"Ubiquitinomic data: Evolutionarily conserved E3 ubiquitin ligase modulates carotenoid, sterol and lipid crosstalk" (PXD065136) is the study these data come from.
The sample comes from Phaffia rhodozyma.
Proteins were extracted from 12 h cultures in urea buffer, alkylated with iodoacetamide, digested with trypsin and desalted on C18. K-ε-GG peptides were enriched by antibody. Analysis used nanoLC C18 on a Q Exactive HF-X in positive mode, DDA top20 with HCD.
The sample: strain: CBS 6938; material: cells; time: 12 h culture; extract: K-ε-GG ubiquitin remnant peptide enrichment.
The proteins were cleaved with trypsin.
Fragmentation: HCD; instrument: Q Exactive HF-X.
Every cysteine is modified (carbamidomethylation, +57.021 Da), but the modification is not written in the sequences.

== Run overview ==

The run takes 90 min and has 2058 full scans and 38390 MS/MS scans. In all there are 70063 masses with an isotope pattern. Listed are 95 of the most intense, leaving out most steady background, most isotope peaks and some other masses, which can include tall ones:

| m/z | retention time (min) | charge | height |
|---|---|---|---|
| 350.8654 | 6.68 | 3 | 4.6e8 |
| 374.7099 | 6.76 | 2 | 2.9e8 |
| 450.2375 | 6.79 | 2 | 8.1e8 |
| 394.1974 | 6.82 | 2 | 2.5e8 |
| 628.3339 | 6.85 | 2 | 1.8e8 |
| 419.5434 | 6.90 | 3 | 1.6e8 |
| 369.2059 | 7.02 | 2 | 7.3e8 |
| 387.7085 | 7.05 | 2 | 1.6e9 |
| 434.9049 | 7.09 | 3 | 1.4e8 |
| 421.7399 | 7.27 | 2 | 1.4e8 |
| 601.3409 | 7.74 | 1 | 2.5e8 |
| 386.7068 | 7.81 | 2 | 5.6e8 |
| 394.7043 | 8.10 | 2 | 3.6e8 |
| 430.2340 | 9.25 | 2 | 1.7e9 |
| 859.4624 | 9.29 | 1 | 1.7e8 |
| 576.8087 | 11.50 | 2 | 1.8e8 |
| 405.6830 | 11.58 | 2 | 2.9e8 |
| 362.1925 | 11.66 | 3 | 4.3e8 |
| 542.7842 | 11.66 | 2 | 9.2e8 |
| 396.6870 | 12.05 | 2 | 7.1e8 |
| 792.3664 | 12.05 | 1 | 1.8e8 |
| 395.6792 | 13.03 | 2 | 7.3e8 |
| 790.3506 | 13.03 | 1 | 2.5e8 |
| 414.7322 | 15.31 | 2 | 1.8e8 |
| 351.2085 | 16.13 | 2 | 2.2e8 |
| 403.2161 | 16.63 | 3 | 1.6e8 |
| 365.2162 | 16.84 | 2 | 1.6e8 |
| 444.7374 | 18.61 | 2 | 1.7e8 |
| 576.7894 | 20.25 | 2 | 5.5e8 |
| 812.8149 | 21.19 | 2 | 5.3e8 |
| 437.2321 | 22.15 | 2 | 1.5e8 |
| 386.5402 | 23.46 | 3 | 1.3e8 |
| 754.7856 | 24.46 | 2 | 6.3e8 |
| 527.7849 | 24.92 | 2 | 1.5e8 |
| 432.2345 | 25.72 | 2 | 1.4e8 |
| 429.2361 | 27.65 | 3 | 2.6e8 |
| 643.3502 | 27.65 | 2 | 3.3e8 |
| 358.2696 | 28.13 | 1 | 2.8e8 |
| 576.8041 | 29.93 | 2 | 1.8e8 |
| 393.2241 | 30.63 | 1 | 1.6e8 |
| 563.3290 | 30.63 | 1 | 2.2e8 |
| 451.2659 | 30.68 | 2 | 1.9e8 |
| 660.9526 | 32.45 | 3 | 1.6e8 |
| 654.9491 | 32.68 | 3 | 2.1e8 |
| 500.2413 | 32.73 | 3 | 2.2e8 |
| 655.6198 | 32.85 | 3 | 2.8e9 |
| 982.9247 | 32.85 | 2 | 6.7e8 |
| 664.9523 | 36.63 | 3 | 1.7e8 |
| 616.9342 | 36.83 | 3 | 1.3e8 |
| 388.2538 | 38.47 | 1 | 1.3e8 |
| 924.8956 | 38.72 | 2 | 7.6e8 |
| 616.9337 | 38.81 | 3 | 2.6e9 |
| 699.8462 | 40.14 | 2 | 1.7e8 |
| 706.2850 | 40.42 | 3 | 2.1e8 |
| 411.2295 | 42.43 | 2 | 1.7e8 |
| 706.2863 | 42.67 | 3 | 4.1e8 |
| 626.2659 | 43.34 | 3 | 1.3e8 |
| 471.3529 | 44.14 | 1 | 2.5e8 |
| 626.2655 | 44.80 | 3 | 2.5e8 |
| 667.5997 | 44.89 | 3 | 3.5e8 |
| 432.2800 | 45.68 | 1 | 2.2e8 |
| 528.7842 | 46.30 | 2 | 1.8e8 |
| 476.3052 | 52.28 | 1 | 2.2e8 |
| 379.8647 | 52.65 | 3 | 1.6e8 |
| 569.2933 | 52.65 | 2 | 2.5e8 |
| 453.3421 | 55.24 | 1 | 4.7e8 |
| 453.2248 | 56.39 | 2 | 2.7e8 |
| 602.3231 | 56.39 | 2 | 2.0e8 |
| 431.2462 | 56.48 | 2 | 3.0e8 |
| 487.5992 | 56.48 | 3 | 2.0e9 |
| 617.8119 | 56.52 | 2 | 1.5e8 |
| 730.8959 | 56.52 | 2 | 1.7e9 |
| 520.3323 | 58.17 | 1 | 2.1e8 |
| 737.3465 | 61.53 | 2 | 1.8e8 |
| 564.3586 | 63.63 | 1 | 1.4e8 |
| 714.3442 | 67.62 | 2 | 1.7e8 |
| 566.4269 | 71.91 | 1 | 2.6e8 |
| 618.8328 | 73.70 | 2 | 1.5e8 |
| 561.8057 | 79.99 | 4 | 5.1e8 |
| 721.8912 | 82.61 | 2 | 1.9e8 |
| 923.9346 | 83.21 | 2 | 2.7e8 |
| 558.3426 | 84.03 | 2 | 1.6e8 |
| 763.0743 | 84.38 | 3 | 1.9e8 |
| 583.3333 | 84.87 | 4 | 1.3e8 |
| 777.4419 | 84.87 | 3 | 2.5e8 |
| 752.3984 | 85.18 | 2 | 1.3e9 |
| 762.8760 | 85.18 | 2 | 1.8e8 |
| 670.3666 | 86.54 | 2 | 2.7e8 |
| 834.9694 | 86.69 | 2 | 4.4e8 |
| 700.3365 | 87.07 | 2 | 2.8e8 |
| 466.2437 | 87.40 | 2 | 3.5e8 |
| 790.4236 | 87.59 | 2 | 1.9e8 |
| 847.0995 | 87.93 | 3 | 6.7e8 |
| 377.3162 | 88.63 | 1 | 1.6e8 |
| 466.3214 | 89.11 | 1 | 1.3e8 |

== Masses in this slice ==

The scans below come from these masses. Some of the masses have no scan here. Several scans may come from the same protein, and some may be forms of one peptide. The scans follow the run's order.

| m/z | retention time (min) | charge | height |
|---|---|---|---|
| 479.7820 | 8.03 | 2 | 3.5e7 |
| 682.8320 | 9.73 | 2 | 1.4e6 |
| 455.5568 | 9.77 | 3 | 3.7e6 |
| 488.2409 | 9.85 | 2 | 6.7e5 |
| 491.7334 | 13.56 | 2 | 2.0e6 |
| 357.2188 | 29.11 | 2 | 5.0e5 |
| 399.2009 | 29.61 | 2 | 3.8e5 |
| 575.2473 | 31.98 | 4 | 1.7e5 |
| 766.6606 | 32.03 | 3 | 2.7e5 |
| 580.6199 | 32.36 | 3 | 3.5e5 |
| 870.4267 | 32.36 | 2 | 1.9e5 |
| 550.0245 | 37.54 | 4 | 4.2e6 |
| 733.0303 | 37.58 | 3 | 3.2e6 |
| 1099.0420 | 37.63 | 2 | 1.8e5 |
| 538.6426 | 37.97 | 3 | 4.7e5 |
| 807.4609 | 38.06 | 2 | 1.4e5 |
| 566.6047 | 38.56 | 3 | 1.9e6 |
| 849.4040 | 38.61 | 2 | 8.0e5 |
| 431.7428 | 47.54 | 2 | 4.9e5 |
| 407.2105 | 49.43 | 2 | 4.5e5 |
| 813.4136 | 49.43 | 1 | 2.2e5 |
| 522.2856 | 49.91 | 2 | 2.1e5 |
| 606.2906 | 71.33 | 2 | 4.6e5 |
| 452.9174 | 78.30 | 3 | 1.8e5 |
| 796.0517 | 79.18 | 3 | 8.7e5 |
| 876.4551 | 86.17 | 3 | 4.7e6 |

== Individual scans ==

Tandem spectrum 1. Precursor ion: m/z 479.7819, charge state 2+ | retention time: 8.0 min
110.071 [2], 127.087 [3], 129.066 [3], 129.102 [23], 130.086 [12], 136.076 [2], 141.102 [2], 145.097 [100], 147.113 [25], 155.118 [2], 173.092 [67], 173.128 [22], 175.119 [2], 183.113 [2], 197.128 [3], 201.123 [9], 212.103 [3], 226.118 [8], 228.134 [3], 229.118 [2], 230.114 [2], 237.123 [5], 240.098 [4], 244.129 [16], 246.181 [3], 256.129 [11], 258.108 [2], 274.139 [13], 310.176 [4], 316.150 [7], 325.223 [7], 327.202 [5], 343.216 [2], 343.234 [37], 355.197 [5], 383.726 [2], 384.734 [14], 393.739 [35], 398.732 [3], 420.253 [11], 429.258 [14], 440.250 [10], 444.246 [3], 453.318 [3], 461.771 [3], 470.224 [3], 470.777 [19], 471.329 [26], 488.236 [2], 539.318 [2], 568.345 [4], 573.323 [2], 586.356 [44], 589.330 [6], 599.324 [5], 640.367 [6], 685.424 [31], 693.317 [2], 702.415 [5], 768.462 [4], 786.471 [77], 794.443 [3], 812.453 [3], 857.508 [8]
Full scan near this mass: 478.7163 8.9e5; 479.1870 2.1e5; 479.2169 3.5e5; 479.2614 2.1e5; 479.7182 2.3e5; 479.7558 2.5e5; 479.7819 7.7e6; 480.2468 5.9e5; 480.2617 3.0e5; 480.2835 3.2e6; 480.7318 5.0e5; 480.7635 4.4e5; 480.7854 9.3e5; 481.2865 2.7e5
Sequence: TATVDKPVK - 0.99
From: Glutamine synthetase (A0A0F7SH52, Phaffia rhodozyma)
Interpreted peaks: y1-H2O at 129.10, y1-NH3 at 130.09, a2 at 145.10, y1 at 147.11, b2 at 173.09, int TV-CO at 173.13, int TV-H2O at 183.11, int PV at 197.13, int TV at 201.12, int DK at 244.13, y2 at 246.18, b3-H2O at 256.13, b3 at 274.14, int TVD at 316.15, y3-H2O at 325.22, y6²⁺ at 343.22, y3 at 343.23, b4-H2O at 355.20, y7-H2O²⁺ at 384.73, y7²⁺ at 393.74, y8-H2O²⁺ at 420.25, y8²⁺ at 429.26, int VDKP at 440.25, int TVDK at 444.25, y4-H2O at 453.32, b5-H2O at 470.22, prec-H2O²⁺ at 470.78, y4 at 471.33, b5 at 488.24, y5-H2O at 568.35, y5 at 586.36, y6 at 685.42, y7-H2O at 768.46, y7 at 786.47, b8-H2O at 794.44, b8 at 812.45, y8 at 857.51

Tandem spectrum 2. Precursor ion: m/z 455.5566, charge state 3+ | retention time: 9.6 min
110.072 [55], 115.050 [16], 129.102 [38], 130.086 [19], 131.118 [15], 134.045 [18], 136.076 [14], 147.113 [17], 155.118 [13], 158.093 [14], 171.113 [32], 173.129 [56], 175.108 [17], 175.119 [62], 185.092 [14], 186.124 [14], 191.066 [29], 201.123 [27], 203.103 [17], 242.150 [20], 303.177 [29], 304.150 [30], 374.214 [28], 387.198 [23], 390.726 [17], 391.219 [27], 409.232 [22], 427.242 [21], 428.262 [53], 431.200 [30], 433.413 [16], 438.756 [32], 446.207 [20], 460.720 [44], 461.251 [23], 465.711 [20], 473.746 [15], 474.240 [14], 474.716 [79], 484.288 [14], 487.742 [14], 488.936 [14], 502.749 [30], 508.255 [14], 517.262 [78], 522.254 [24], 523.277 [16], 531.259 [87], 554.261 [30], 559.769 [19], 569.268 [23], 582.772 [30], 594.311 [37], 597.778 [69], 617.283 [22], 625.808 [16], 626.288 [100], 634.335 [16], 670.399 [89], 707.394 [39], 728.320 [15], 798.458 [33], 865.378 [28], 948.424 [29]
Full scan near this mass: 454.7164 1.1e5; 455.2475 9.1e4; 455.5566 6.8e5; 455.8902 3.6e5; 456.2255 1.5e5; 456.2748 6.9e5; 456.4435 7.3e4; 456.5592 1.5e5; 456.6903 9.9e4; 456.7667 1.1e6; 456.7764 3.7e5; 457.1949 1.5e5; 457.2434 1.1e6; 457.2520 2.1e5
Sequence: LSGK[GG]HETGHIGD - 0.99
From: Glutamine synthetase (A0A0F7SH52, Phaffia rhodozyma)
Interpreted peaks: imm(H) at 110.07, y1 at 134.05, a2 at 173.13, y2 at 191.07, b2 at 201.12, y3 at 304.15, int SGK[GG] at 387.20, b9-H2O²⁺ at 522.25, b9²⁺ at 531.26, y9²⁺ at 554.26, y10²⁺ at 582.77, y11-H2O²⁺ at 617.28, y11²⁺ at 626.29, y7 at 728.32, y8 at 865.38

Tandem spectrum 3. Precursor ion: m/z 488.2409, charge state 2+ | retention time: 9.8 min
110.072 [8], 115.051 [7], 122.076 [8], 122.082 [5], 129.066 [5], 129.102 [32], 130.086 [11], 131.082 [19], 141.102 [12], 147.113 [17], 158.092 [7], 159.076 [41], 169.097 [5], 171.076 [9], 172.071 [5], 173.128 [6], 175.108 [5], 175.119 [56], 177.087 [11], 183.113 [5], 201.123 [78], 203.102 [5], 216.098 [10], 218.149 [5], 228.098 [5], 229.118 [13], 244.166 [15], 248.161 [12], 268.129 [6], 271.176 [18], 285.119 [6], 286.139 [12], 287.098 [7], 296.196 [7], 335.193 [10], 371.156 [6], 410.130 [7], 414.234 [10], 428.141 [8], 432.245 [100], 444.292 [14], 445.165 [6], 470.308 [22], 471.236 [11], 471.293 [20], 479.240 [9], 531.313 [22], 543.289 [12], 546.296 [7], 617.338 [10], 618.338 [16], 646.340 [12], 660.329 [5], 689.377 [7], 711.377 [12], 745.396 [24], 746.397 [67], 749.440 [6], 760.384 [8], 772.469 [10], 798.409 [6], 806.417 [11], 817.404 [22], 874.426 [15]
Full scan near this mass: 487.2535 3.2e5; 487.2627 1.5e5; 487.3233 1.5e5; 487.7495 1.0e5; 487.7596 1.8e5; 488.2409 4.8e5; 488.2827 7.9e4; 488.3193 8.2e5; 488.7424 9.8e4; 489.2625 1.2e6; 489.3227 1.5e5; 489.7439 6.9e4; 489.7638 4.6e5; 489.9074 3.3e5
Sequence: TGGNDVPSTK - 0.99
From: Imidazoleglycerol-phosphate dehydratase (HIS3, O94153, Phaffia rhodozyma)
Interpreted peaks: y1-H2O at 129.10, y1-NH3 at 130.09, a2 at 131.08, y1 at 147.11, b2 at 159.08, b3 at 216.10, y2 at 248.16, int PST-H2O at 268.13, int PST at 286.14, int GND at 287.10, y3 at 335.19, y4-H2O at 414.23, b5-NH3 at 428.14, y4 at 432.25, b5 at 445.17, prec-H2O²⁺ at 479.24, y5 at 531.31, y6 at 646.34, y7 at 760.38, y8 at 817.40, y9 at 874.43

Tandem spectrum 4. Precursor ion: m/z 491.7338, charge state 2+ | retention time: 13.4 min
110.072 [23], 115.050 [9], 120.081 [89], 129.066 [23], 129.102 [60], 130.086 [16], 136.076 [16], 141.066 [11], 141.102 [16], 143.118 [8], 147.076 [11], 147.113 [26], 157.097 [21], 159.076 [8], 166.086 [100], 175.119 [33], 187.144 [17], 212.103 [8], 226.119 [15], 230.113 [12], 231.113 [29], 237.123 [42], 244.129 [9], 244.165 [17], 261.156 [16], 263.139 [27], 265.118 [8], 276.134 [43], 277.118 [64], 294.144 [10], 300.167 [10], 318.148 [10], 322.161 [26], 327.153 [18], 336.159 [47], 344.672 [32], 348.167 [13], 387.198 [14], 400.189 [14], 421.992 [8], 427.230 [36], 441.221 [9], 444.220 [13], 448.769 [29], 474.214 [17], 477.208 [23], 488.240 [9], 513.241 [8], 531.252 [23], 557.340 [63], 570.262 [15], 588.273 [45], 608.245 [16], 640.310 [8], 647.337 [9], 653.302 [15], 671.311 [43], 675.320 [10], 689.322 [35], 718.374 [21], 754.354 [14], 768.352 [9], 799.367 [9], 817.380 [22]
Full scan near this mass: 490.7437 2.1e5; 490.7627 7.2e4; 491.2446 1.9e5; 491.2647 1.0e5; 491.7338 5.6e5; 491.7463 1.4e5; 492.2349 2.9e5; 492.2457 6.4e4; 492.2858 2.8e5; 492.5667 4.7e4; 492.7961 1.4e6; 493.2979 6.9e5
Sequence: unassigned

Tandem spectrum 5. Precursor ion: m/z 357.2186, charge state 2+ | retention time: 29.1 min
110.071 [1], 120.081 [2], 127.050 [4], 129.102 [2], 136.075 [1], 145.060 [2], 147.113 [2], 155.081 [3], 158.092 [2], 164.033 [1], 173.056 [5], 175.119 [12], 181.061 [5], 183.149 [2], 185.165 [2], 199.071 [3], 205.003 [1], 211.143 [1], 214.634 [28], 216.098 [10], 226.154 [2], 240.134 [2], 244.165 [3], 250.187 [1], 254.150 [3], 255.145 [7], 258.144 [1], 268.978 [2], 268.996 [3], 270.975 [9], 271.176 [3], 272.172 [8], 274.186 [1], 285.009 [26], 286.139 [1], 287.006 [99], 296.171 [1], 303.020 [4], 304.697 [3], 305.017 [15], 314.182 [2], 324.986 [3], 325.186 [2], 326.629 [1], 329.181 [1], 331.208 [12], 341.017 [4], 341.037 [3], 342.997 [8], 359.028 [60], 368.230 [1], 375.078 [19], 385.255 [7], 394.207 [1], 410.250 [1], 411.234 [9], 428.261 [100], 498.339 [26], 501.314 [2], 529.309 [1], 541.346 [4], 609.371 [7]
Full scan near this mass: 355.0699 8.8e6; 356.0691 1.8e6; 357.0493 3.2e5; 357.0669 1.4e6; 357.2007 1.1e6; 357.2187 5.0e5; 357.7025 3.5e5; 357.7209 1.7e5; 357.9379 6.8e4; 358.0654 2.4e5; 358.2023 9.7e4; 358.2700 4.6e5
Sequence: unassigned

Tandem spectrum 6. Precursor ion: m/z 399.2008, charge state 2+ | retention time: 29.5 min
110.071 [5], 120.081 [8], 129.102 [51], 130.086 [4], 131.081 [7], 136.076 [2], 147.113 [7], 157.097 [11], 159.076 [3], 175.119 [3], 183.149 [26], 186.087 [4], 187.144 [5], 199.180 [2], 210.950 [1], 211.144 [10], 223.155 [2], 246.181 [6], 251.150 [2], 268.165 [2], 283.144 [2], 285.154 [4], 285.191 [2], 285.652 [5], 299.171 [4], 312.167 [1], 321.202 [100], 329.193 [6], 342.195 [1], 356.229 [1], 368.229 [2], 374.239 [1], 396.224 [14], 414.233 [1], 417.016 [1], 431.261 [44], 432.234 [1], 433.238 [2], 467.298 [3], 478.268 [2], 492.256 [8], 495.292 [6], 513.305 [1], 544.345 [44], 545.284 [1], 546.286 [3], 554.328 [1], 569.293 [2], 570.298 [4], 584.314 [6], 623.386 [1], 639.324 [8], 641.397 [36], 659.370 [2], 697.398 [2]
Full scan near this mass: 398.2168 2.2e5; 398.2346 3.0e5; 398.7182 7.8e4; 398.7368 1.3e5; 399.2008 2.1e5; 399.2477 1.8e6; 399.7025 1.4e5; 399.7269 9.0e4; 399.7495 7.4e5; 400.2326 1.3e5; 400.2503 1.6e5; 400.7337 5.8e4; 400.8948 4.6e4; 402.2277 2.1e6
Sequence: SAFYGPR - 0.90
From: E3 ubiquitin-protein ligase (A0A0F7SSK6, Phaffia rhodozyma)
Interpreted peaks: imm(F) at 120.08, a2 at 131.08, imm(Y) at 136.08, b2 at 159.08, y1 at 175.12, y3-NH3 at 312.17, y3 at 329.19, y4 at 492.26, y5 at 639.32

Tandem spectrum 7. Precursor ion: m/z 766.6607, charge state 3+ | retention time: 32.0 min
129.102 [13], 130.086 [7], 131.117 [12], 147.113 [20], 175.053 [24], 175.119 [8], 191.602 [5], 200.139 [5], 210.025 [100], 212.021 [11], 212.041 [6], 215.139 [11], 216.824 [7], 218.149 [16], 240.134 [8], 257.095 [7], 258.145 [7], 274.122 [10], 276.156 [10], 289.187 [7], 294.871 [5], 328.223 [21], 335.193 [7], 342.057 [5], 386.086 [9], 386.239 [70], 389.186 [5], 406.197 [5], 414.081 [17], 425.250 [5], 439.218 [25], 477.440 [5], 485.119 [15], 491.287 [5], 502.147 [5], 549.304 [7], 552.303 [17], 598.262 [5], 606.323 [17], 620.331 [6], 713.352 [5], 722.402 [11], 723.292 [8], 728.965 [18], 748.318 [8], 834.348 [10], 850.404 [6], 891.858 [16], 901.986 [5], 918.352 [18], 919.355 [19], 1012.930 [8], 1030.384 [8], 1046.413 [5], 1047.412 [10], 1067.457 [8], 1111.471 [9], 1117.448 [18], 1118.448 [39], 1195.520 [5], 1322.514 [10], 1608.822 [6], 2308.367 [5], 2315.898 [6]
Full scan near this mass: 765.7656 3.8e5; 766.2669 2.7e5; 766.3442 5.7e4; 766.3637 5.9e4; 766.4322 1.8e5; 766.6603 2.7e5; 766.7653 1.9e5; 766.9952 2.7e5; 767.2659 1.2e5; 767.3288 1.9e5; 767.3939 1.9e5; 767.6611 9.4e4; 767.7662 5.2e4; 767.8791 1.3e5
Sequence: ICK[GG]DGDWNGAGCHTNYSTK - 0.90
From: Glutamine synthetase (A0A0F7SH52, Phaffia rhodozyma)
Interpreted peaks: y1-H2O at 129.10, y1-NH3 at 130.09, y1 at 147.11, b2 at 274.12, y3 at 335.19, y11²⁺ at 598.26, y6 at 713.35, y18³⁺ at 728.97, y13²⁺ at 748.32, y15²⁺ at 834.35, y7 at 850.40, y16²⁺ at 891.86, y17²⁺ at 1012.93, y9 at 1067.46, y11 at 1195.52

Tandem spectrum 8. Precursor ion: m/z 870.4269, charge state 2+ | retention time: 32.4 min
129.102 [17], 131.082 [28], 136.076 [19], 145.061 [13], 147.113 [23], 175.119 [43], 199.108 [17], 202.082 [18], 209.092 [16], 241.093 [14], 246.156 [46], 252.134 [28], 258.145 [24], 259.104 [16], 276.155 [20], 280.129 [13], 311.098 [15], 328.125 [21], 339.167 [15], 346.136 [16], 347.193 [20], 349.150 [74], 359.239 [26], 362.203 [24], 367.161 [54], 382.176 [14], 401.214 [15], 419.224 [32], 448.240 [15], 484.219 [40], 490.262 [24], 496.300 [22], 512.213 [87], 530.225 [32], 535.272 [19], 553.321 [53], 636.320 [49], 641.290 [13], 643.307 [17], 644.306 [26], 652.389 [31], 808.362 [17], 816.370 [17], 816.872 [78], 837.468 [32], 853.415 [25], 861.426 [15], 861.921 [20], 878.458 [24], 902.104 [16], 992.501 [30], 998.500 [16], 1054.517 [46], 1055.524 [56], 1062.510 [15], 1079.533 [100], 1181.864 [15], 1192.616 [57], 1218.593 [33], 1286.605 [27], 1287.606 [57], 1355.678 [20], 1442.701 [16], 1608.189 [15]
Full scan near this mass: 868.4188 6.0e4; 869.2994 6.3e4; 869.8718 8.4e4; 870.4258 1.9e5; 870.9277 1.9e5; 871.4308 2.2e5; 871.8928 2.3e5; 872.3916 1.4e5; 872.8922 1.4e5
Sequence: EPASYLSNK[GG]TSTAEK - 0.99
From: Predicted transporter (Major facilitator superfamily) (A0A0F7STV7, Phaffia rhodozyma)
Interpreted peaks: y1-H2O at 129.10, imm(Y) at 136.08, y1 at 147.11, a2 at 199.11, b2-H2O at 209.09, y2-H2O at 258.15, y2 at 276.16, b3-H2O at 280.13, y3 at 347.19, b4-H2O at 367.16, y4 at 448.24, b5-H2O at 530.23, y5 at 535.27, y6 at 636.32, b6-H2O at 643.31, prec-H2O²⁺ at 861.43, prec-NH3²⁺ at 861.92, y7 at 878.46, y8 at 992.50, y9-NH3 at 1062.51, y9 at 1079.53, y10 at 1192.62, y11 at 1355.68, y12 at 1442.70

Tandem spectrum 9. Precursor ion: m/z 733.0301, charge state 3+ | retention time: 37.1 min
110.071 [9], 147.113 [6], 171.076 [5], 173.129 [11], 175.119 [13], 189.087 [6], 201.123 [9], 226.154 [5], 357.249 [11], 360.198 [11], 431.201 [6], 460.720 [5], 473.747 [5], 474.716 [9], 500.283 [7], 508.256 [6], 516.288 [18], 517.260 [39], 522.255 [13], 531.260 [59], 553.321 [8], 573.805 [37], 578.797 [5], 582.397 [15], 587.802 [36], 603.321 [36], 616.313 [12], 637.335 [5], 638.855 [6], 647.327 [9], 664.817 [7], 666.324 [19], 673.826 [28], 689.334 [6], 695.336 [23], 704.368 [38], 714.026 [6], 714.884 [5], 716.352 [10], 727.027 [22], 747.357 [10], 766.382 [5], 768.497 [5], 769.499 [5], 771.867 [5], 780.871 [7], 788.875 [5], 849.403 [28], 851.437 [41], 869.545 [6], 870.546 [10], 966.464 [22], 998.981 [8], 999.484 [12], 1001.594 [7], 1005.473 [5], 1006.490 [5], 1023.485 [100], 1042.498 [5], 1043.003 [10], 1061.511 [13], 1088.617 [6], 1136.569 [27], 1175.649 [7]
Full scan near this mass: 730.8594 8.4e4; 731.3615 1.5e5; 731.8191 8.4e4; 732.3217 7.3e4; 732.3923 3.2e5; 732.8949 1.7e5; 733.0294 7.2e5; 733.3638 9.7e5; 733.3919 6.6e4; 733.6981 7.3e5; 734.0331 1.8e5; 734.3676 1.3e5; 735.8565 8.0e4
Relative to scan 2, this peptide measures about 832.42 Da heavier. The peaks in common include scan 2's b2 and b9²⁺. Shifted by that mass, divided by the ion's charge: that scan's y1 to 966.46 (y9 here), y2 to 1023.49 (y10 here), y3 to 1136.57 (y11 here), y10²⁺ to 998.98 (y18²⁺ here), y11²⁺ to 1042.50 (y19²⁺ here).
Sequence: LSGK[GG]HETGHIGDFTSGVANR - 0.99
From: Glutamine synthetase (A0A0F7SH52, Phaffia rhodozyma)
Interpreted peaks: imm(H) at 110.07, int TS-H2O at 171.08, a2 at 173.13, y1 at 175.12, int TS at 189.09, b2 at 201.12, y3 at 360.20, b4 at 500.28, y5 at 516.29, b9-H2O²⁺ at 522.26, b9²⁺ at 531.26, b10-H2O²⁺ at 578.80, b10²⁺ at 587.80, y6 at 603.32, b11²⁺ at 616.31, b5 at 637.34, b12-H2O²⁺ at 664.82, y18³⁺ at 666.32, b12²⁺ at 673.83, y19³⁺ at 695.34, y7 at 704.37, y14²⁺ at 716.35, prec-H2O³⁺ at 727.03, b13²⁺ at 747.36, b6 at 766.38, y15-H2O²⁺ at 771.87, y15²⁺ at 780.87, b14-H2O²⁺ at 788.88, y16²⁺ at 849.40, y8 at 851.44, y9 at 966.46, y18²⁺ at 998.98, y18²⁺ M+1 at 999.48, y10-H2O at 1005.47, y10 at 1023.49, y19²⁺ at 1042.50, y19²⁺ M+1 at 1043.00, b9 at 1061.51, y11 at 1136.57

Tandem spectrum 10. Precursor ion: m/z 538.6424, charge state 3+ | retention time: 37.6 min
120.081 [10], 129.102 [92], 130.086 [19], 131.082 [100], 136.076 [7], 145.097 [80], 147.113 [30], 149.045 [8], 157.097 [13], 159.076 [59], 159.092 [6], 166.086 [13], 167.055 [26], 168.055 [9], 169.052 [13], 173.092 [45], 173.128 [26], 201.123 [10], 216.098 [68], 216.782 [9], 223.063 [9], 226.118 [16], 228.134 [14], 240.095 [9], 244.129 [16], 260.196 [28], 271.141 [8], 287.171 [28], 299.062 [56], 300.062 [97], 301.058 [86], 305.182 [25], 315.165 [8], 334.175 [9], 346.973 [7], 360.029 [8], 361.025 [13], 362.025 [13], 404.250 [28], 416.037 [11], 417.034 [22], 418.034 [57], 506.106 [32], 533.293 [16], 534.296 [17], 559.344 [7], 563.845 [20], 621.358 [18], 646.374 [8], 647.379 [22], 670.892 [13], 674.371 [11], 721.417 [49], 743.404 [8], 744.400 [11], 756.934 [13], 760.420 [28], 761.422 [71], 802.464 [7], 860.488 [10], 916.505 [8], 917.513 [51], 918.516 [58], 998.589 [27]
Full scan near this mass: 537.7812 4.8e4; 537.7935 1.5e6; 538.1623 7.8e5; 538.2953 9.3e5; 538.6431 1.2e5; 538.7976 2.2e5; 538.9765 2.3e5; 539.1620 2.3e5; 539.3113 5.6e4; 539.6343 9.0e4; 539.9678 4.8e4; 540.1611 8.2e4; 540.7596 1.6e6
Relative to scan 1, this peptide measures about 655.36 Da heavier. The peaks in common include scan 1's b2 and y1. Moved by the same mass, divided by the ion's charge: scan 1's y3 to 998.59 (y9 here), y6²⁺ to 670.89 (y12²⁺ here), y7²⁺ to 721.42 (y13²⁺ here), y8²⁺ to 756.93 (y14²⁺ here).
Sequence: TATVDKPVKDVAELK - 0.99
From: Glutamine synthetase (A0A0F7SH52, Phaffia rhodozyma)
Interpreted peaks: y1-H2O at 129.10, y1-NH3 at 130.09, a2 at 145.10, y1 at 147.11, b2 at 173.09, y2 at 260.20, y5 at 559.34, y10²⁺ at 563.85, y11²⁺ at 621.36, y12²⁺ at 670.89, y6 at 674.37, y13²⁺ at 721.42, y14²⁺ at 756.93, y7 at 802.46, y9 at 998.59
Looks chimeric with: SAGVNLEVGTK [z=2] - b2 at 159.08, b3 at 216.10, y3 at 305.18, b4 at 315.17, y4 at 404.25, y5 at 533.29, y6 at 646.37, y7 at 760.42, y9 at 916.51

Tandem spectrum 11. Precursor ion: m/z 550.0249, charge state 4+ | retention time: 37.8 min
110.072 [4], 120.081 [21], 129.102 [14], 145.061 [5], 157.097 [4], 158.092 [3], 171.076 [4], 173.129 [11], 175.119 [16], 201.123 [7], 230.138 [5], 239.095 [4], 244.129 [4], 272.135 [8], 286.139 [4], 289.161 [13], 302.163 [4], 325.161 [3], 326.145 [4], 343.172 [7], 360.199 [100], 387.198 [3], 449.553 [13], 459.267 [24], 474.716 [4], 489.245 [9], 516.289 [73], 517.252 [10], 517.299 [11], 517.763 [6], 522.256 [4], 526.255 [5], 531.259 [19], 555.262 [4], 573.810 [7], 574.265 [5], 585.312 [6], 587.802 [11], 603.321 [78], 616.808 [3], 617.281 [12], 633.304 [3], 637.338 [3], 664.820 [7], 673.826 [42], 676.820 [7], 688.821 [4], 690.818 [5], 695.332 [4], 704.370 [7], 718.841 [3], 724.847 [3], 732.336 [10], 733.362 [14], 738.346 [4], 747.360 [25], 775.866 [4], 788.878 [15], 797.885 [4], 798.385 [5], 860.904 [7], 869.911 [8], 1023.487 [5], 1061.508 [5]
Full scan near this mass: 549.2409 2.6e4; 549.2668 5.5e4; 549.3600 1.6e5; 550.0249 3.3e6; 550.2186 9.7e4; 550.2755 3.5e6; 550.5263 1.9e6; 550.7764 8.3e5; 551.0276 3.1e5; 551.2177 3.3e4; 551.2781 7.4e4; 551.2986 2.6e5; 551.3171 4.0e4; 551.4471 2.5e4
The same neutral mass as scan 9, at another charge. Shared peaks include that scan's b13²⁺, y1, y3, y5, y6, y7, y10 and y19³⁺.
Sequence: LSGK[GG]HETGHIGDFTSGVANR - 0.99
From: Glutamine synthetase (A0A0F7SH52, Phaffia rhodozyma)
Interpreted peaks: imm(H) at 110.07, imm(F) at 120.08, int GV-CO at 129.10, int SG at 145.06, int GV at 157.10, y1-NH3 at 158.09, a2 at 173.13, y1 at 175.12, b2 at 201.12, y4²⁺ at 230.14, int SGV at 244.13, y2-NH3 at 272.14, int IGD at 286.14, y2 at 289.16, y6²⁺ at 302.16, y3-NH3 at 343.17, y3 at 360.20, int SGK[GG] at 387.20, b12³⁺ at 449.55, y4 at 459.27, y5 at 516.29, b9-H2O²⁺ at 522.26, b9²⁺ at 531.26, y6-H2O at 585.31, b10²⁺ at 587.80, y6 at 603.32, b5 at 637.34, b12-H2O²⁺ at 664.82, b12²⁺ at 673.83, y19³⁺ at 695.33, y7 at 704.37, b13²⁺ at 747.36, b14-H2O²⁺ at 788.88, b14²⁺ at 797.89, b14²⁺ M+1 at 798.39, b16-H2O²⁺ at 860.90, b16²⁺ at 869.91, y10 at 1023.49, b9 at 1061.51

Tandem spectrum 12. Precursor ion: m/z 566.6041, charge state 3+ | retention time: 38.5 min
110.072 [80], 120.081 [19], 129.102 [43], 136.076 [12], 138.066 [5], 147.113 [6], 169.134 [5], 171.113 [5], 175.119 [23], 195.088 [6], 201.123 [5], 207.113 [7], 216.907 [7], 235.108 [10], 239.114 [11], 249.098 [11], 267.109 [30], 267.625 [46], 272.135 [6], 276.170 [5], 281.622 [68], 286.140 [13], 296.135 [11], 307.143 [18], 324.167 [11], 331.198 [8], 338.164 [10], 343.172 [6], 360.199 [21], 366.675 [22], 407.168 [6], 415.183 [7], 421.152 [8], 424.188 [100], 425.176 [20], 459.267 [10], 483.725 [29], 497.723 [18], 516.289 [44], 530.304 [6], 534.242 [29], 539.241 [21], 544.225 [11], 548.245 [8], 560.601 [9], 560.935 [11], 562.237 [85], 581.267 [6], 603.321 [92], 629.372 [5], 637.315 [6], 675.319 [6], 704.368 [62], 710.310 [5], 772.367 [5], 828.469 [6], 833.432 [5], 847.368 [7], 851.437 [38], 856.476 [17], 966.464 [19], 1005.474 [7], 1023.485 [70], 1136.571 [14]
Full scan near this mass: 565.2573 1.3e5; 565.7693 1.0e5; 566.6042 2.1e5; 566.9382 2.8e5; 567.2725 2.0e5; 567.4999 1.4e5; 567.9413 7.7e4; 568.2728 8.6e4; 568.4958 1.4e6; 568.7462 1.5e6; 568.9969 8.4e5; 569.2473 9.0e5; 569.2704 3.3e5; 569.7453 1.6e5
Compared with scan 9, this peptide measures about 499.28 Da lighter. Recurring here: that scan's y3, y5, y6, y7, y8, y9, y10 and y11. Moved by the same mass, divided by the ion's charge: scan 9's b6 to 267.11 (b2 here), b9 to 562.24 (b5 here), b9²⁺ to 281.62 (b5²⁺ here), b10²⁺ to 338.16 (b6²⁺ here), b11²⁺ to 366.68 (b7²⁺ here).
Sequence: HETGHIGDFTSGVANR - 0.99
From: Glutamine synthetase (A0A0F7SH52, Phaffia rhodozyma)
Interpreted peaks: imm(H) at 110.07, imm(F) at 120.08, int IG at 171.11, y1 at 175.12, int GH at 195.09, a2 at 239.11, b2-H2O at 249.10, b2 at 267.11, y2-NH3 at 272.14, b5²⁺ at 281.62, int IGD at 286.14, int TGH at 296.14, b6²⁺ at 338.16, y3-NH3 at 343.17, y3 at 360.20, b7²⁺ at 366.68, b4-H2O at 407.17, b8-H2O²⁺ at 415.18, b8²⁺ at 424.19, b4 at 425.18, y4 at 459.27, b9²⁺ at 497.72, y5 at 516.29, a5 at 534.24, b10-H2O²⁺ at 539.24, b5-H2O at 544.23, b10²⁺ at 548.25, prec-H2O³⁺ at 560.60, prec-H2O³⁺ M+1 at 560.94, b5 at 562.24, y6 at 603.32, y12²⁺ at 637.32, b6 at 675.32, y7 at 704.37, y15-NH3²⁺ at 772.37, y8-H2O at 833.43, b8 at 847.37, y8 at 851.44, y9 at 966.46, y10-H2O at 1005.47, y10 at 1023.49, y11 at 1136.57

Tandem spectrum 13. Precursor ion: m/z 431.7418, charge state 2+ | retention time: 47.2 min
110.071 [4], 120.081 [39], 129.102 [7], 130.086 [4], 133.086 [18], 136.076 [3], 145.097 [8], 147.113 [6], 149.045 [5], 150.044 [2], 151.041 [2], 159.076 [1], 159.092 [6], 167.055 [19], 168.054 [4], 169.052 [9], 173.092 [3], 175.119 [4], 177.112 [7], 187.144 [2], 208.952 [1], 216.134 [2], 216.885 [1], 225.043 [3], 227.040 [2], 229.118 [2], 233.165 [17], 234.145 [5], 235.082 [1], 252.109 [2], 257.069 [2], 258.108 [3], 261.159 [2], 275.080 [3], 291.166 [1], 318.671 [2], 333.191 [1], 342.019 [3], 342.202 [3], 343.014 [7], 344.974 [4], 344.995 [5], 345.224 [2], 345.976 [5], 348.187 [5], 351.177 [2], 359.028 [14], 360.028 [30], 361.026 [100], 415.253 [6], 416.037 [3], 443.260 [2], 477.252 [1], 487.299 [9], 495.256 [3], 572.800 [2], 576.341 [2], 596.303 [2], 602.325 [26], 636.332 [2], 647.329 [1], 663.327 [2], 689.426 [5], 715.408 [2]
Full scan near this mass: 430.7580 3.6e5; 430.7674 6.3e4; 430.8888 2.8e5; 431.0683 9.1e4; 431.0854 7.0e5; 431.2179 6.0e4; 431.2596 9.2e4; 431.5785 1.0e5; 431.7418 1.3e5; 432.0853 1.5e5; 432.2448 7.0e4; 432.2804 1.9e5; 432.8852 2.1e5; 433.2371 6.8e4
Sequence: FIDAAIGR - 0.95
From: Glutamine synthetase (A0A0F7SH52, Phaffia rhodozyma)
Interpreted peaks: imm(F) at 120.08, y1 at 175.12, a2 at 233.17, int DAA at 258.11, b2 at 261.16, y3 at 345.22, a3 at 348.19, y5 at 487.30, y6 at 602.33, y7 at 715.41

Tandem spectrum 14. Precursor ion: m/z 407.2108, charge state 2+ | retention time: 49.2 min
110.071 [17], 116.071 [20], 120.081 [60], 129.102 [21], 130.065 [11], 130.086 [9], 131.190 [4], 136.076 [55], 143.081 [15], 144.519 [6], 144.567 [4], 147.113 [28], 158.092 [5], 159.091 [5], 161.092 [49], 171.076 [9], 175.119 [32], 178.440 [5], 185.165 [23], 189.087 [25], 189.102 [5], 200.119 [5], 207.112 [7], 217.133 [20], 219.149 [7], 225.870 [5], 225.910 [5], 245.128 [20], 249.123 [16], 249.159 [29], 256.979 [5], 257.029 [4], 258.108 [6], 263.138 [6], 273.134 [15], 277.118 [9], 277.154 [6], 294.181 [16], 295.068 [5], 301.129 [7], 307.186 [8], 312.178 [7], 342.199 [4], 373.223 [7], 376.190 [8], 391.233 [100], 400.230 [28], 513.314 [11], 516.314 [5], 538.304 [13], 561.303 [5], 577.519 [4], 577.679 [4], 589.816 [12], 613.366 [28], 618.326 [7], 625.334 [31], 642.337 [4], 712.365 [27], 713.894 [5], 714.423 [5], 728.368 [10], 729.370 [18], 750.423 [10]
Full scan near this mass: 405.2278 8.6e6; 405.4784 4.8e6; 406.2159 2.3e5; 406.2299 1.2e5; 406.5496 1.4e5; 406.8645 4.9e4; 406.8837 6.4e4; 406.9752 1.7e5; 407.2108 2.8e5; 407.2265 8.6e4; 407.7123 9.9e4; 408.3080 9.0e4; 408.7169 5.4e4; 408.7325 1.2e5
Sequence: TSSFPFK - 0.99
From: Uncharacterized protein (A0A0F7SVV4, Phaffia rhodozyma)
Interpreted peaks: imm(F) at 120.08, y1-H2O at 129.10, y1-NH3 at 130.09, y1 at 147.11, a2 at 161.09, b2-H2O at 171.08, b2 at 189.09, b3-H2O at 258.11, y2-NH3 at 277.15, y2 at 294.18, y3-H2O at 373.22, y3 at 391.23, y4 at 538.30, y5 at 625.33, y6 at 712.37

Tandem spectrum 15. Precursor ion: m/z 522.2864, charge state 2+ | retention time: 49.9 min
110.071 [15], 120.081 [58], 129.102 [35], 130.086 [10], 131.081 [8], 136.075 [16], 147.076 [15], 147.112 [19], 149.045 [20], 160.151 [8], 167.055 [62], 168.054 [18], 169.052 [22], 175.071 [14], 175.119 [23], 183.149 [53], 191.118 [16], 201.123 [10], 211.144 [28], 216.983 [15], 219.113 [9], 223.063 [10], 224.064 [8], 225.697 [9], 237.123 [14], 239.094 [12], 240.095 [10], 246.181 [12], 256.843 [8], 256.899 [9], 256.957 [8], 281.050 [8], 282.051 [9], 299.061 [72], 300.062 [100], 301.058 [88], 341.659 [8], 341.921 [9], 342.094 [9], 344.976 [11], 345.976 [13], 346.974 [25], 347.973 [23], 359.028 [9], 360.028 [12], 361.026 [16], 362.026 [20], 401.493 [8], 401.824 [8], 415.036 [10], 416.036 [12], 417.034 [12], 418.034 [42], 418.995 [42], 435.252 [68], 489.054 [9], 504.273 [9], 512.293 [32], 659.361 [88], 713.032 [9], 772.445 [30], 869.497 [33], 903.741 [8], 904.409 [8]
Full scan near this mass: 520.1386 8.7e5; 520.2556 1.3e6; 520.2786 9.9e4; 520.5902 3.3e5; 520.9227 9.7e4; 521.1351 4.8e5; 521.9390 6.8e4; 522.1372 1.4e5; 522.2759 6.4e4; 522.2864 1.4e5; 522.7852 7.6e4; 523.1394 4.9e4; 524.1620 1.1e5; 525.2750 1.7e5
Sequence: SSPLFSHLR - 0.99
From: E3 ubiquitin-protein ligase (A0A0F7SSK6, Phaffia rhodozyma)
Interpreted peaks: imm(H) at 110.07, imm(F) at 120.08, a2 at 147.08, b2 at 175.07, y1 at 175.12, y7²⁺ at 435.25, y4 at 512.29, y5 at 659.36, y6 at 772.45, y7 at 869.50

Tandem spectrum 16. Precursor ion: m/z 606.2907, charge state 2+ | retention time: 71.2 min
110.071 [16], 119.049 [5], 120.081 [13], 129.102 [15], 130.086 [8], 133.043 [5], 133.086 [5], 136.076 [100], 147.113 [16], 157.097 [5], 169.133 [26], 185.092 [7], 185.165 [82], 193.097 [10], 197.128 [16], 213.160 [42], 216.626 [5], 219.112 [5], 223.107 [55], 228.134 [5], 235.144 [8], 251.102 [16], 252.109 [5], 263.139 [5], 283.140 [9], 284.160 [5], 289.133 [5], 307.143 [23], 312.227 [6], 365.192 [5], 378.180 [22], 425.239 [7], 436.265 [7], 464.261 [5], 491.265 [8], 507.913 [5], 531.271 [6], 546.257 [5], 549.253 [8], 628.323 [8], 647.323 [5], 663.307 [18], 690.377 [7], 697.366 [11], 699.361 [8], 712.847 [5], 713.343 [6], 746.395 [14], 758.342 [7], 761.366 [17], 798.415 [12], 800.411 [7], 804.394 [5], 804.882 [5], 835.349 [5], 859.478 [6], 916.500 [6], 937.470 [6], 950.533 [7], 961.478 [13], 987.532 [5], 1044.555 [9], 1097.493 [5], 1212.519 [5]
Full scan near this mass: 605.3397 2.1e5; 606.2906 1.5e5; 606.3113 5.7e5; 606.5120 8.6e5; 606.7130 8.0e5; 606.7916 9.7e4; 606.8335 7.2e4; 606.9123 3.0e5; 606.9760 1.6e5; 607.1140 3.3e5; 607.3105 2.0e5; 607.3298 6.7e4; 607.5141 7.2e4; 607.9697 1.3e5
Sequence: SYYTGQFAFK - 0.90
From: E3 ubiquitin-protein ligase (A0A0F7SSK6, Phaffia rhodozyma)
Interpreted peaks: imm(F) at 120.08, y1-H2O at 129.10, y1-NH3 at 130.09, imm(Y) at 136.08, y1 at 147.11, a2 at 223.11, b2 at 251.10, y6 at 697.37, y7 at 798.42, y8 at 961.48

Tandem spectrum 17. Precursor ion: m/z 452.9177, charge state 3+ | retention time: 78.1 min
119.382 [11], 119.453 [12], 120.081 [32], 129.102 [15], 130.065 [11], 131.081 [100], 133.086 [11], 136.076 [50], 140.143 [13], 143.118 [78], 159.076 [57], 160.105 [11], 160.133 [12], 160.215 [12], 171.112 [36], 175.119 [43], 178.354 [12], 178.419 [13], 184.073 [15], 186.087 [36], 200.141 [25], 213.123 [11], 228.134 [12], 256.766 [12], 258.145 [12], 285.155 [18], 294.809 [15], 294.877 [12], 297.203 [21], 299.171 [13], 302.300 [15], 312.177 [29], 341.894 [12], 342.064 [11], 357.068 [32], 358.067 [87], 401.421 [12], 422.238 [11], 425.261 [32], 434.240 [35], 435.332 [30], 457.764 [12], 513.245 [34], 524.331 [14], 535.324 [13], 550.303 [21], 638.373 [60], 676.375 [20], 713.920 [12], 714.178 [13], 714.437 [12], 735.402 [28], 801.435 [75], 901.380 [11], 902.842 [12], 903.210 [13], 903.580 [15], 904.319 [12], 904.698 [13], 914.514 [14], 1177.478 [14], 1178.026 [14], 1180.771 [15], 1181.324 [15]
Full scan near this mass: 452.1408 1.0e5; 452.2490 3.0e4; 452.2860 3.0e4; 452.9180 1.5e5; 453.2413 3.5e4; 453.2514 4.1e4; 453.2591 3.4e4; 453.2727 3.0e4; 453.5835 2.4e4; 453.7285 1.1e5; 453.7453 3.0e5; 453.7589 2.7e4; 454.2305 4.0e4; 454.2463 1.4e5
Sequence: SAVANLYNVLHR - 0.99
From: Aminotransferase (A0A0F7SGN6, Phaffia rhodozyma)
Interpreted peaks: a2 at 131.08, imm(Y) at 136.08, b2 at 159.08, y1 at 175.12, b3 at 258.15, int VAN at 285.16, int ANL at 299.17, y2 at 312.18, y3 at 425.26, y7²⁺ at 457.76, y4 at 524.33, y9²⁺ at 550.30, y5 at 638.37, y6 at 801.44, y7 at 914.51

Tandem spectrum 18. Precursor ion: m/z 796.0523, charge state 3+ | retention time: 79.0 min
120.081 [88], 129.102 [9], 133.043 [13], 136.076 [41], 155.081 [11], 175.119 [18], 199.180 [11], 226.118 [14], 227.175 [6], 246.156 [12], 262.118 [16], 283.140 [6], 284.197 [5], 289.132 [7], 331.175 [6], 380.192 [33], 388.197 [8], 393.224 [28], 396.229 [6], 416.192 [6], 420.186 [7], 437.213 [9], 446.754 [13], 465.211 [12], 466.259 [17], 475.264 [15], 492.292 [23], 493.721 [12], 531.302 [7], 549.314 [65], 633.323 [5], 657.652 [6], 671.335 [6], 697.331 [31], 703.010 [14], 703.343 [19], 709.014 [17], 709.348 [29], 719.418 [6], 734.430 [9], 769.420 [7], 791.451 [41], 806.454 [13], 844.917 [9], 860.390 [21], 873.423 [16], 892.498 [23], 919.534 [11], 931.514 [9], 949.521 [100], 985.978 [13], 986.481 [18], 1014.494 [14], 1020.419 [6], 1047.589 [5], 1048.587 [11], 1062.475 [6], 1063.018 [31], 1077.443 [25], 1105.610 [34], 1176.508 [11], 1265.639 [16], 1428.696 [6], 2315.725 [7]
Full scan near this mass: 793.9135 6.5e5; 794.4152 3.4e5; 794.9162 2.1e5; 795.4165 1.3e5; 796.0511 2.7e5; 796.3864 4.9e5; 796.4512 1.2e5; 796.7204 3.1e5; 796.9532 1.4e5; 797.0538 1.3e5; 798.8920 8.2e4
Sequence: GGFPGPQGPYYCGVGTGK[GG]VFAR - 0.99
From: Glutamine synthetase (A0A0F7SH52, Phaffia rhodozyma)
Interpreted peaks: imm(F) at 120.08, imm(C(cam)) at 133.04, imm(Y) at 136.08, int PG at 155.08, y1 at 175.12, int PQ at 226.12, y2 at 246.16, b3 at 262.12, int GPQ at 283.14, int PGPQ at 380.19, a5 at 388.20, y3 at 393.22, y6²⁺ at 396.23, b5 at 416.19, int PGPQG at 437.21, y7²⁺ at 446.75, y8-H2O²⁺ at 466.26, y8²⁺ at 475.26, y4 at 492.29, y11²⁺ at 633.32, y19³⁺ at 709.01, y19³⁺ M+1 at 709.35, y5 at 734.43, y6 at 791.45, y14²⁺ at 844.92, y15²⁺ at 873.42, y7 at 892.50, y8-H2O at 931.51, y8 at 949.52, y17²⁺ at 985.98, y17²⁺ M+1 at 986.48, y18²⁺ at 1014.49, y9 at 1048.59, b20-NH3²⁺ at 1062.48, y19²⁺ at 1063.02, y10 at 1105.61, y11 at 1265.64, y12 at 1428.70

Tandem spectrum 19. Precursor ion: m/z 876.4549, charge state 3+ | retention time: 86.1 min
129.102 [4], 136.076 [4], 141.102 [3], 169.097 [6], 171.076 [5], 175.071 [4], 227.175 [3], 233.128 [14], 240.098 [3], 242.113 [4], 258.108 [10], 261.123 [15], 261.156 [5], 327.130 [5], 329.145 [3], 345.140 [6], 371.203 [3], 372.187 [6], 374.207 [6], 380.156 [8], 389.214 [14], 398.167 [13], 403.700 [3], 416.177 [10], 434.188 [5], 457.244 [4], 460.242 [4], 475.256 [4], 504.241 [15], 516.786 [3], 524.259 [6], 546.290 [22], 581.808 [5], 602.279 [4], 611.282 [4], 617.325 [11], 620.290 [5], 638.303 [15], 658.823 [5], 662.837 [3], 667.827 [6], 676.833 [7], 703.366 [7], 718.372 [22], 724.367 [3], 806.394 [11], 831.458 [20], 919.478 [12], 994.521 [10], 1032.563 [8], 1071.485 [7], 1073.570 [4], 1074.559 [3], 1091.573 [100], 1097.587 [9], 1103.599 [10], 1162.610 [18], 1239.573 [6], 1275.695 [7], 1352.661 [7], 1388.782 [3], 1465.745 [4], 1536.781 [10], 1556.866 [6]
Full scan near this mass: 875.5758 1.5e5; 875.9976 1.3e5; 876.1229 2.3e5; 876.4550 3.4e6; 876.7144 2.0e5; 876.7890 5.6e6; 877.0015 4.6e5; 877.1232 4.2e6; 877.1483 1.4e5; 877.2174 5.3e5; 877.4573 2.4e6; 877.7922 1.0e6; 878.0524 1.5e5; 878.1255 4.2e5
Sequence: SSTSAPAFAHNPALLAPYLTLDQGGK - 0.99
From: Glutamine synthetase (A0A0F7SH52, Phaffia rhodozyma)
Interpreted peaks: y1-H2O at 129.10, imm(Y) at 136.08, int AP-CO at 141.10, int AP at 169.10, b2 at 175.07, int LL at 227.18, int PY-CO at 233.13, b3-H2O at 258.11, int PY at 261.12, y3 at 261.16, b4-H2O at 345.14, y4-H2O at 371.20, y4-NH3 at 372.19, int PYL at 374.21, y4 at 389.21, b5-H2O at 416.18, b5 at 434.19, int PYLT at 475.26, y5 at 504.24, int PAFAH at 524.26, y10²⁺ at 546.29, y11²⁺ at 581.81, b7 at 602.28, b13-H2O²⁺ at 611.28, y6 at 617.33, b13²⁺ at 620.29, int PAFAHN at 638.30, b14-H2O²⁺ at 667.83, b14²⁺ at 676.83, int PYLTLD at 703.37, y7 at 718.37, b15-H2O²⁺ at 724.37, y8 at 831.46, y9 at 994.52, b11 at 1071.49, y10-H2O at 1073.57, y10 at 1091.57, y21²⁺ at 1097.59, y11 at 1162.61, b13 at 1239.57, y12 at 1275.70, b14 at 1352.66, y13 at 1388.78, b15 at 1465.75, b16 at 1536.78, y15 at 1556.87

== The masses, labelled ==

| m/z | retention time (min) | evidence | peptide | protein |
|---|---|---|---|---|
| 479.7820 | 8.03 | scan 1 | TATVDKPVK | Glutamine synthetase (A0A0F7SH52) |
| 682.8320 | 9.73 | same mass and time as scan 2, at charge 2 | LSGK[GG]HETGHIGD | Glutamine synthetase (A0A0F7SH52) |
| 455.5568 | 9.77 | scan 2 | LSGK[GG]HETGHIGD | Glutamine synthetase (A0A0F7SH52) |
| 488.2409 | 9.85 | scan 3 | TGGNDVPSTK | HIS3 |
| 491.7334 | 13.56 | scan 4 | unlabelled | - |
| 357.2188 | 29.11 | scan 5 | unlabelled | - |
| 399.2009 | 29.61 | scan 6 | SAFYGPR | E3 ubiquitin-protein ligase (A0A0F7SSK6) |
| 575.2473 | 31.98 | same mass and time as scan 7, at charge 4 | ICK[GG]DGDWNGAGCHTNYSTK | Glutamine synthetase (A0A0F7SH52) |
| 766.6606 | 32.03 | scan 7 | ICK[GG]DGDWNGAGCHTNYSTK | Glutamine synthetase (A0A0F7SH52) |
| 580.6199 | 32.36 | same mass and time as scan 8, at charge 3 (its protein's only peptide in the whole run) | EPASYLSNK[GG]TSTAEK | Predicted transporter (Major facilitator superfamily) (A0A0F7STV7) (rests on one peptide) |
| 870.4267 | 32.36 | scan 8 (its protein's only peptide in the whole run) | EPASYLSNK[GG]TSTAEK | Predicted transporter (Major facilitator superfamily) (A0A0F7STV7) (rests on one peptide) |
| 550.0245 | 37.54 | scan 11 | LSGK[GG]HETGHIGDFTSGVANR | Glutamine synthetase (A0A0F7SH52) |
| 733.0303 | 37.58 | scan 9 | LSGK[GG]HETGHIGDFTSGVANR | Glutamine synthetase (A0A0F7SH52) |
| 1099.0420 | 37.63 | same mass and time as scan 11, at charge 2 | LSGK[GG]HETGHIGDFTSGVANR | Glutamine synthetase (A0A0F7SH52) |
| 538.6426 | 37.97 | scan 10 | TATVDKPVKDVAELK | Glutamine synthetase (A0A0F7SH52) |
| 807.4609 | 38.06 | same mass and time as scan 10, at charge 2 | TATVDKPVKDVAELK | Glutamine synthetase (A0A0F7SH52) |
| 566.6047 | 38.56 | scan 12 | HETGHIGDFTSGVANR | Glutamine synthetase (A0A0F7SH52) |
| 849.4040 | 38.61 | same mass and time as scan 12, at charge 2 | HETGHIGDFTSGVANR | Glutamine synthetase (A0A0F7SH52) |
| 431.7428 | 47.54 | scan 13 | FIDAAIGR | Glutamine synthetase (A0A0F7SH52) |
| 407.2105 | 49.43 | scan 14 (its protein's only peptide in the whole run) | TSSFPFK | Uncharacterized protein (A0A0F7SVV4) (rests on one peptide) |
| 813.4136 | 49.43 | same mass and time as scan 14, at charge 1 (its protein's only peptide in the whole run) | TSSFPFK | Uncharacterized protein (A0A0F7SVV4) (rests on one peptide) |
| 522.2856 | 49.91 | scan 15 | SSPLFSHLR | E3 ubiquitin-protein ligase (A0A0F7SSK6) |
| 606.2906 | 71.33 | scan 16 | SYYTGQFAFK | E3 ubiquitin-protein ligase (A0A0F7SSK6) |
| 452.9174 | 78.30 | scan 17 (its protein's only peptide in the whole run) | SAVANLYNVLHR | Aminotransferase (A0A0F7SGN6) (rests on one peptide) |
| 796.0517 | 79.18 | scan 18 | GGFPGPQGPYYCGVGTGK[GG]VFAR | Glutamine synthetase (A0A0F7SH52) |
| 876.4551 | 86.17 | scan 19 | SSTSAPAFAHNPALLAPYLTLDQGGK | Glutamine synthetase (A0A0F7SH52) |

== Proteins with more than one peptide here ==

- Scans 1, 2, 7, 9, 10, 11, 12, 13, 18 and 19: 9 peptides of Glutamine synthetase (A0A0F7SH52, Phaffia rhodozyma). These scans cover residues 3-28, 46-60, 154-175, 244-262, 272-279 and 299-318 of its 360 residues.
- Scans 6, 15 and 16: 3 peptides of E3 ubiquitin-protein ligase (A0A0F7SSK6, Phaffia rhodozyma). These scans cover residues 518-527, 551-559 and 1690-1696 of its 1865 residues.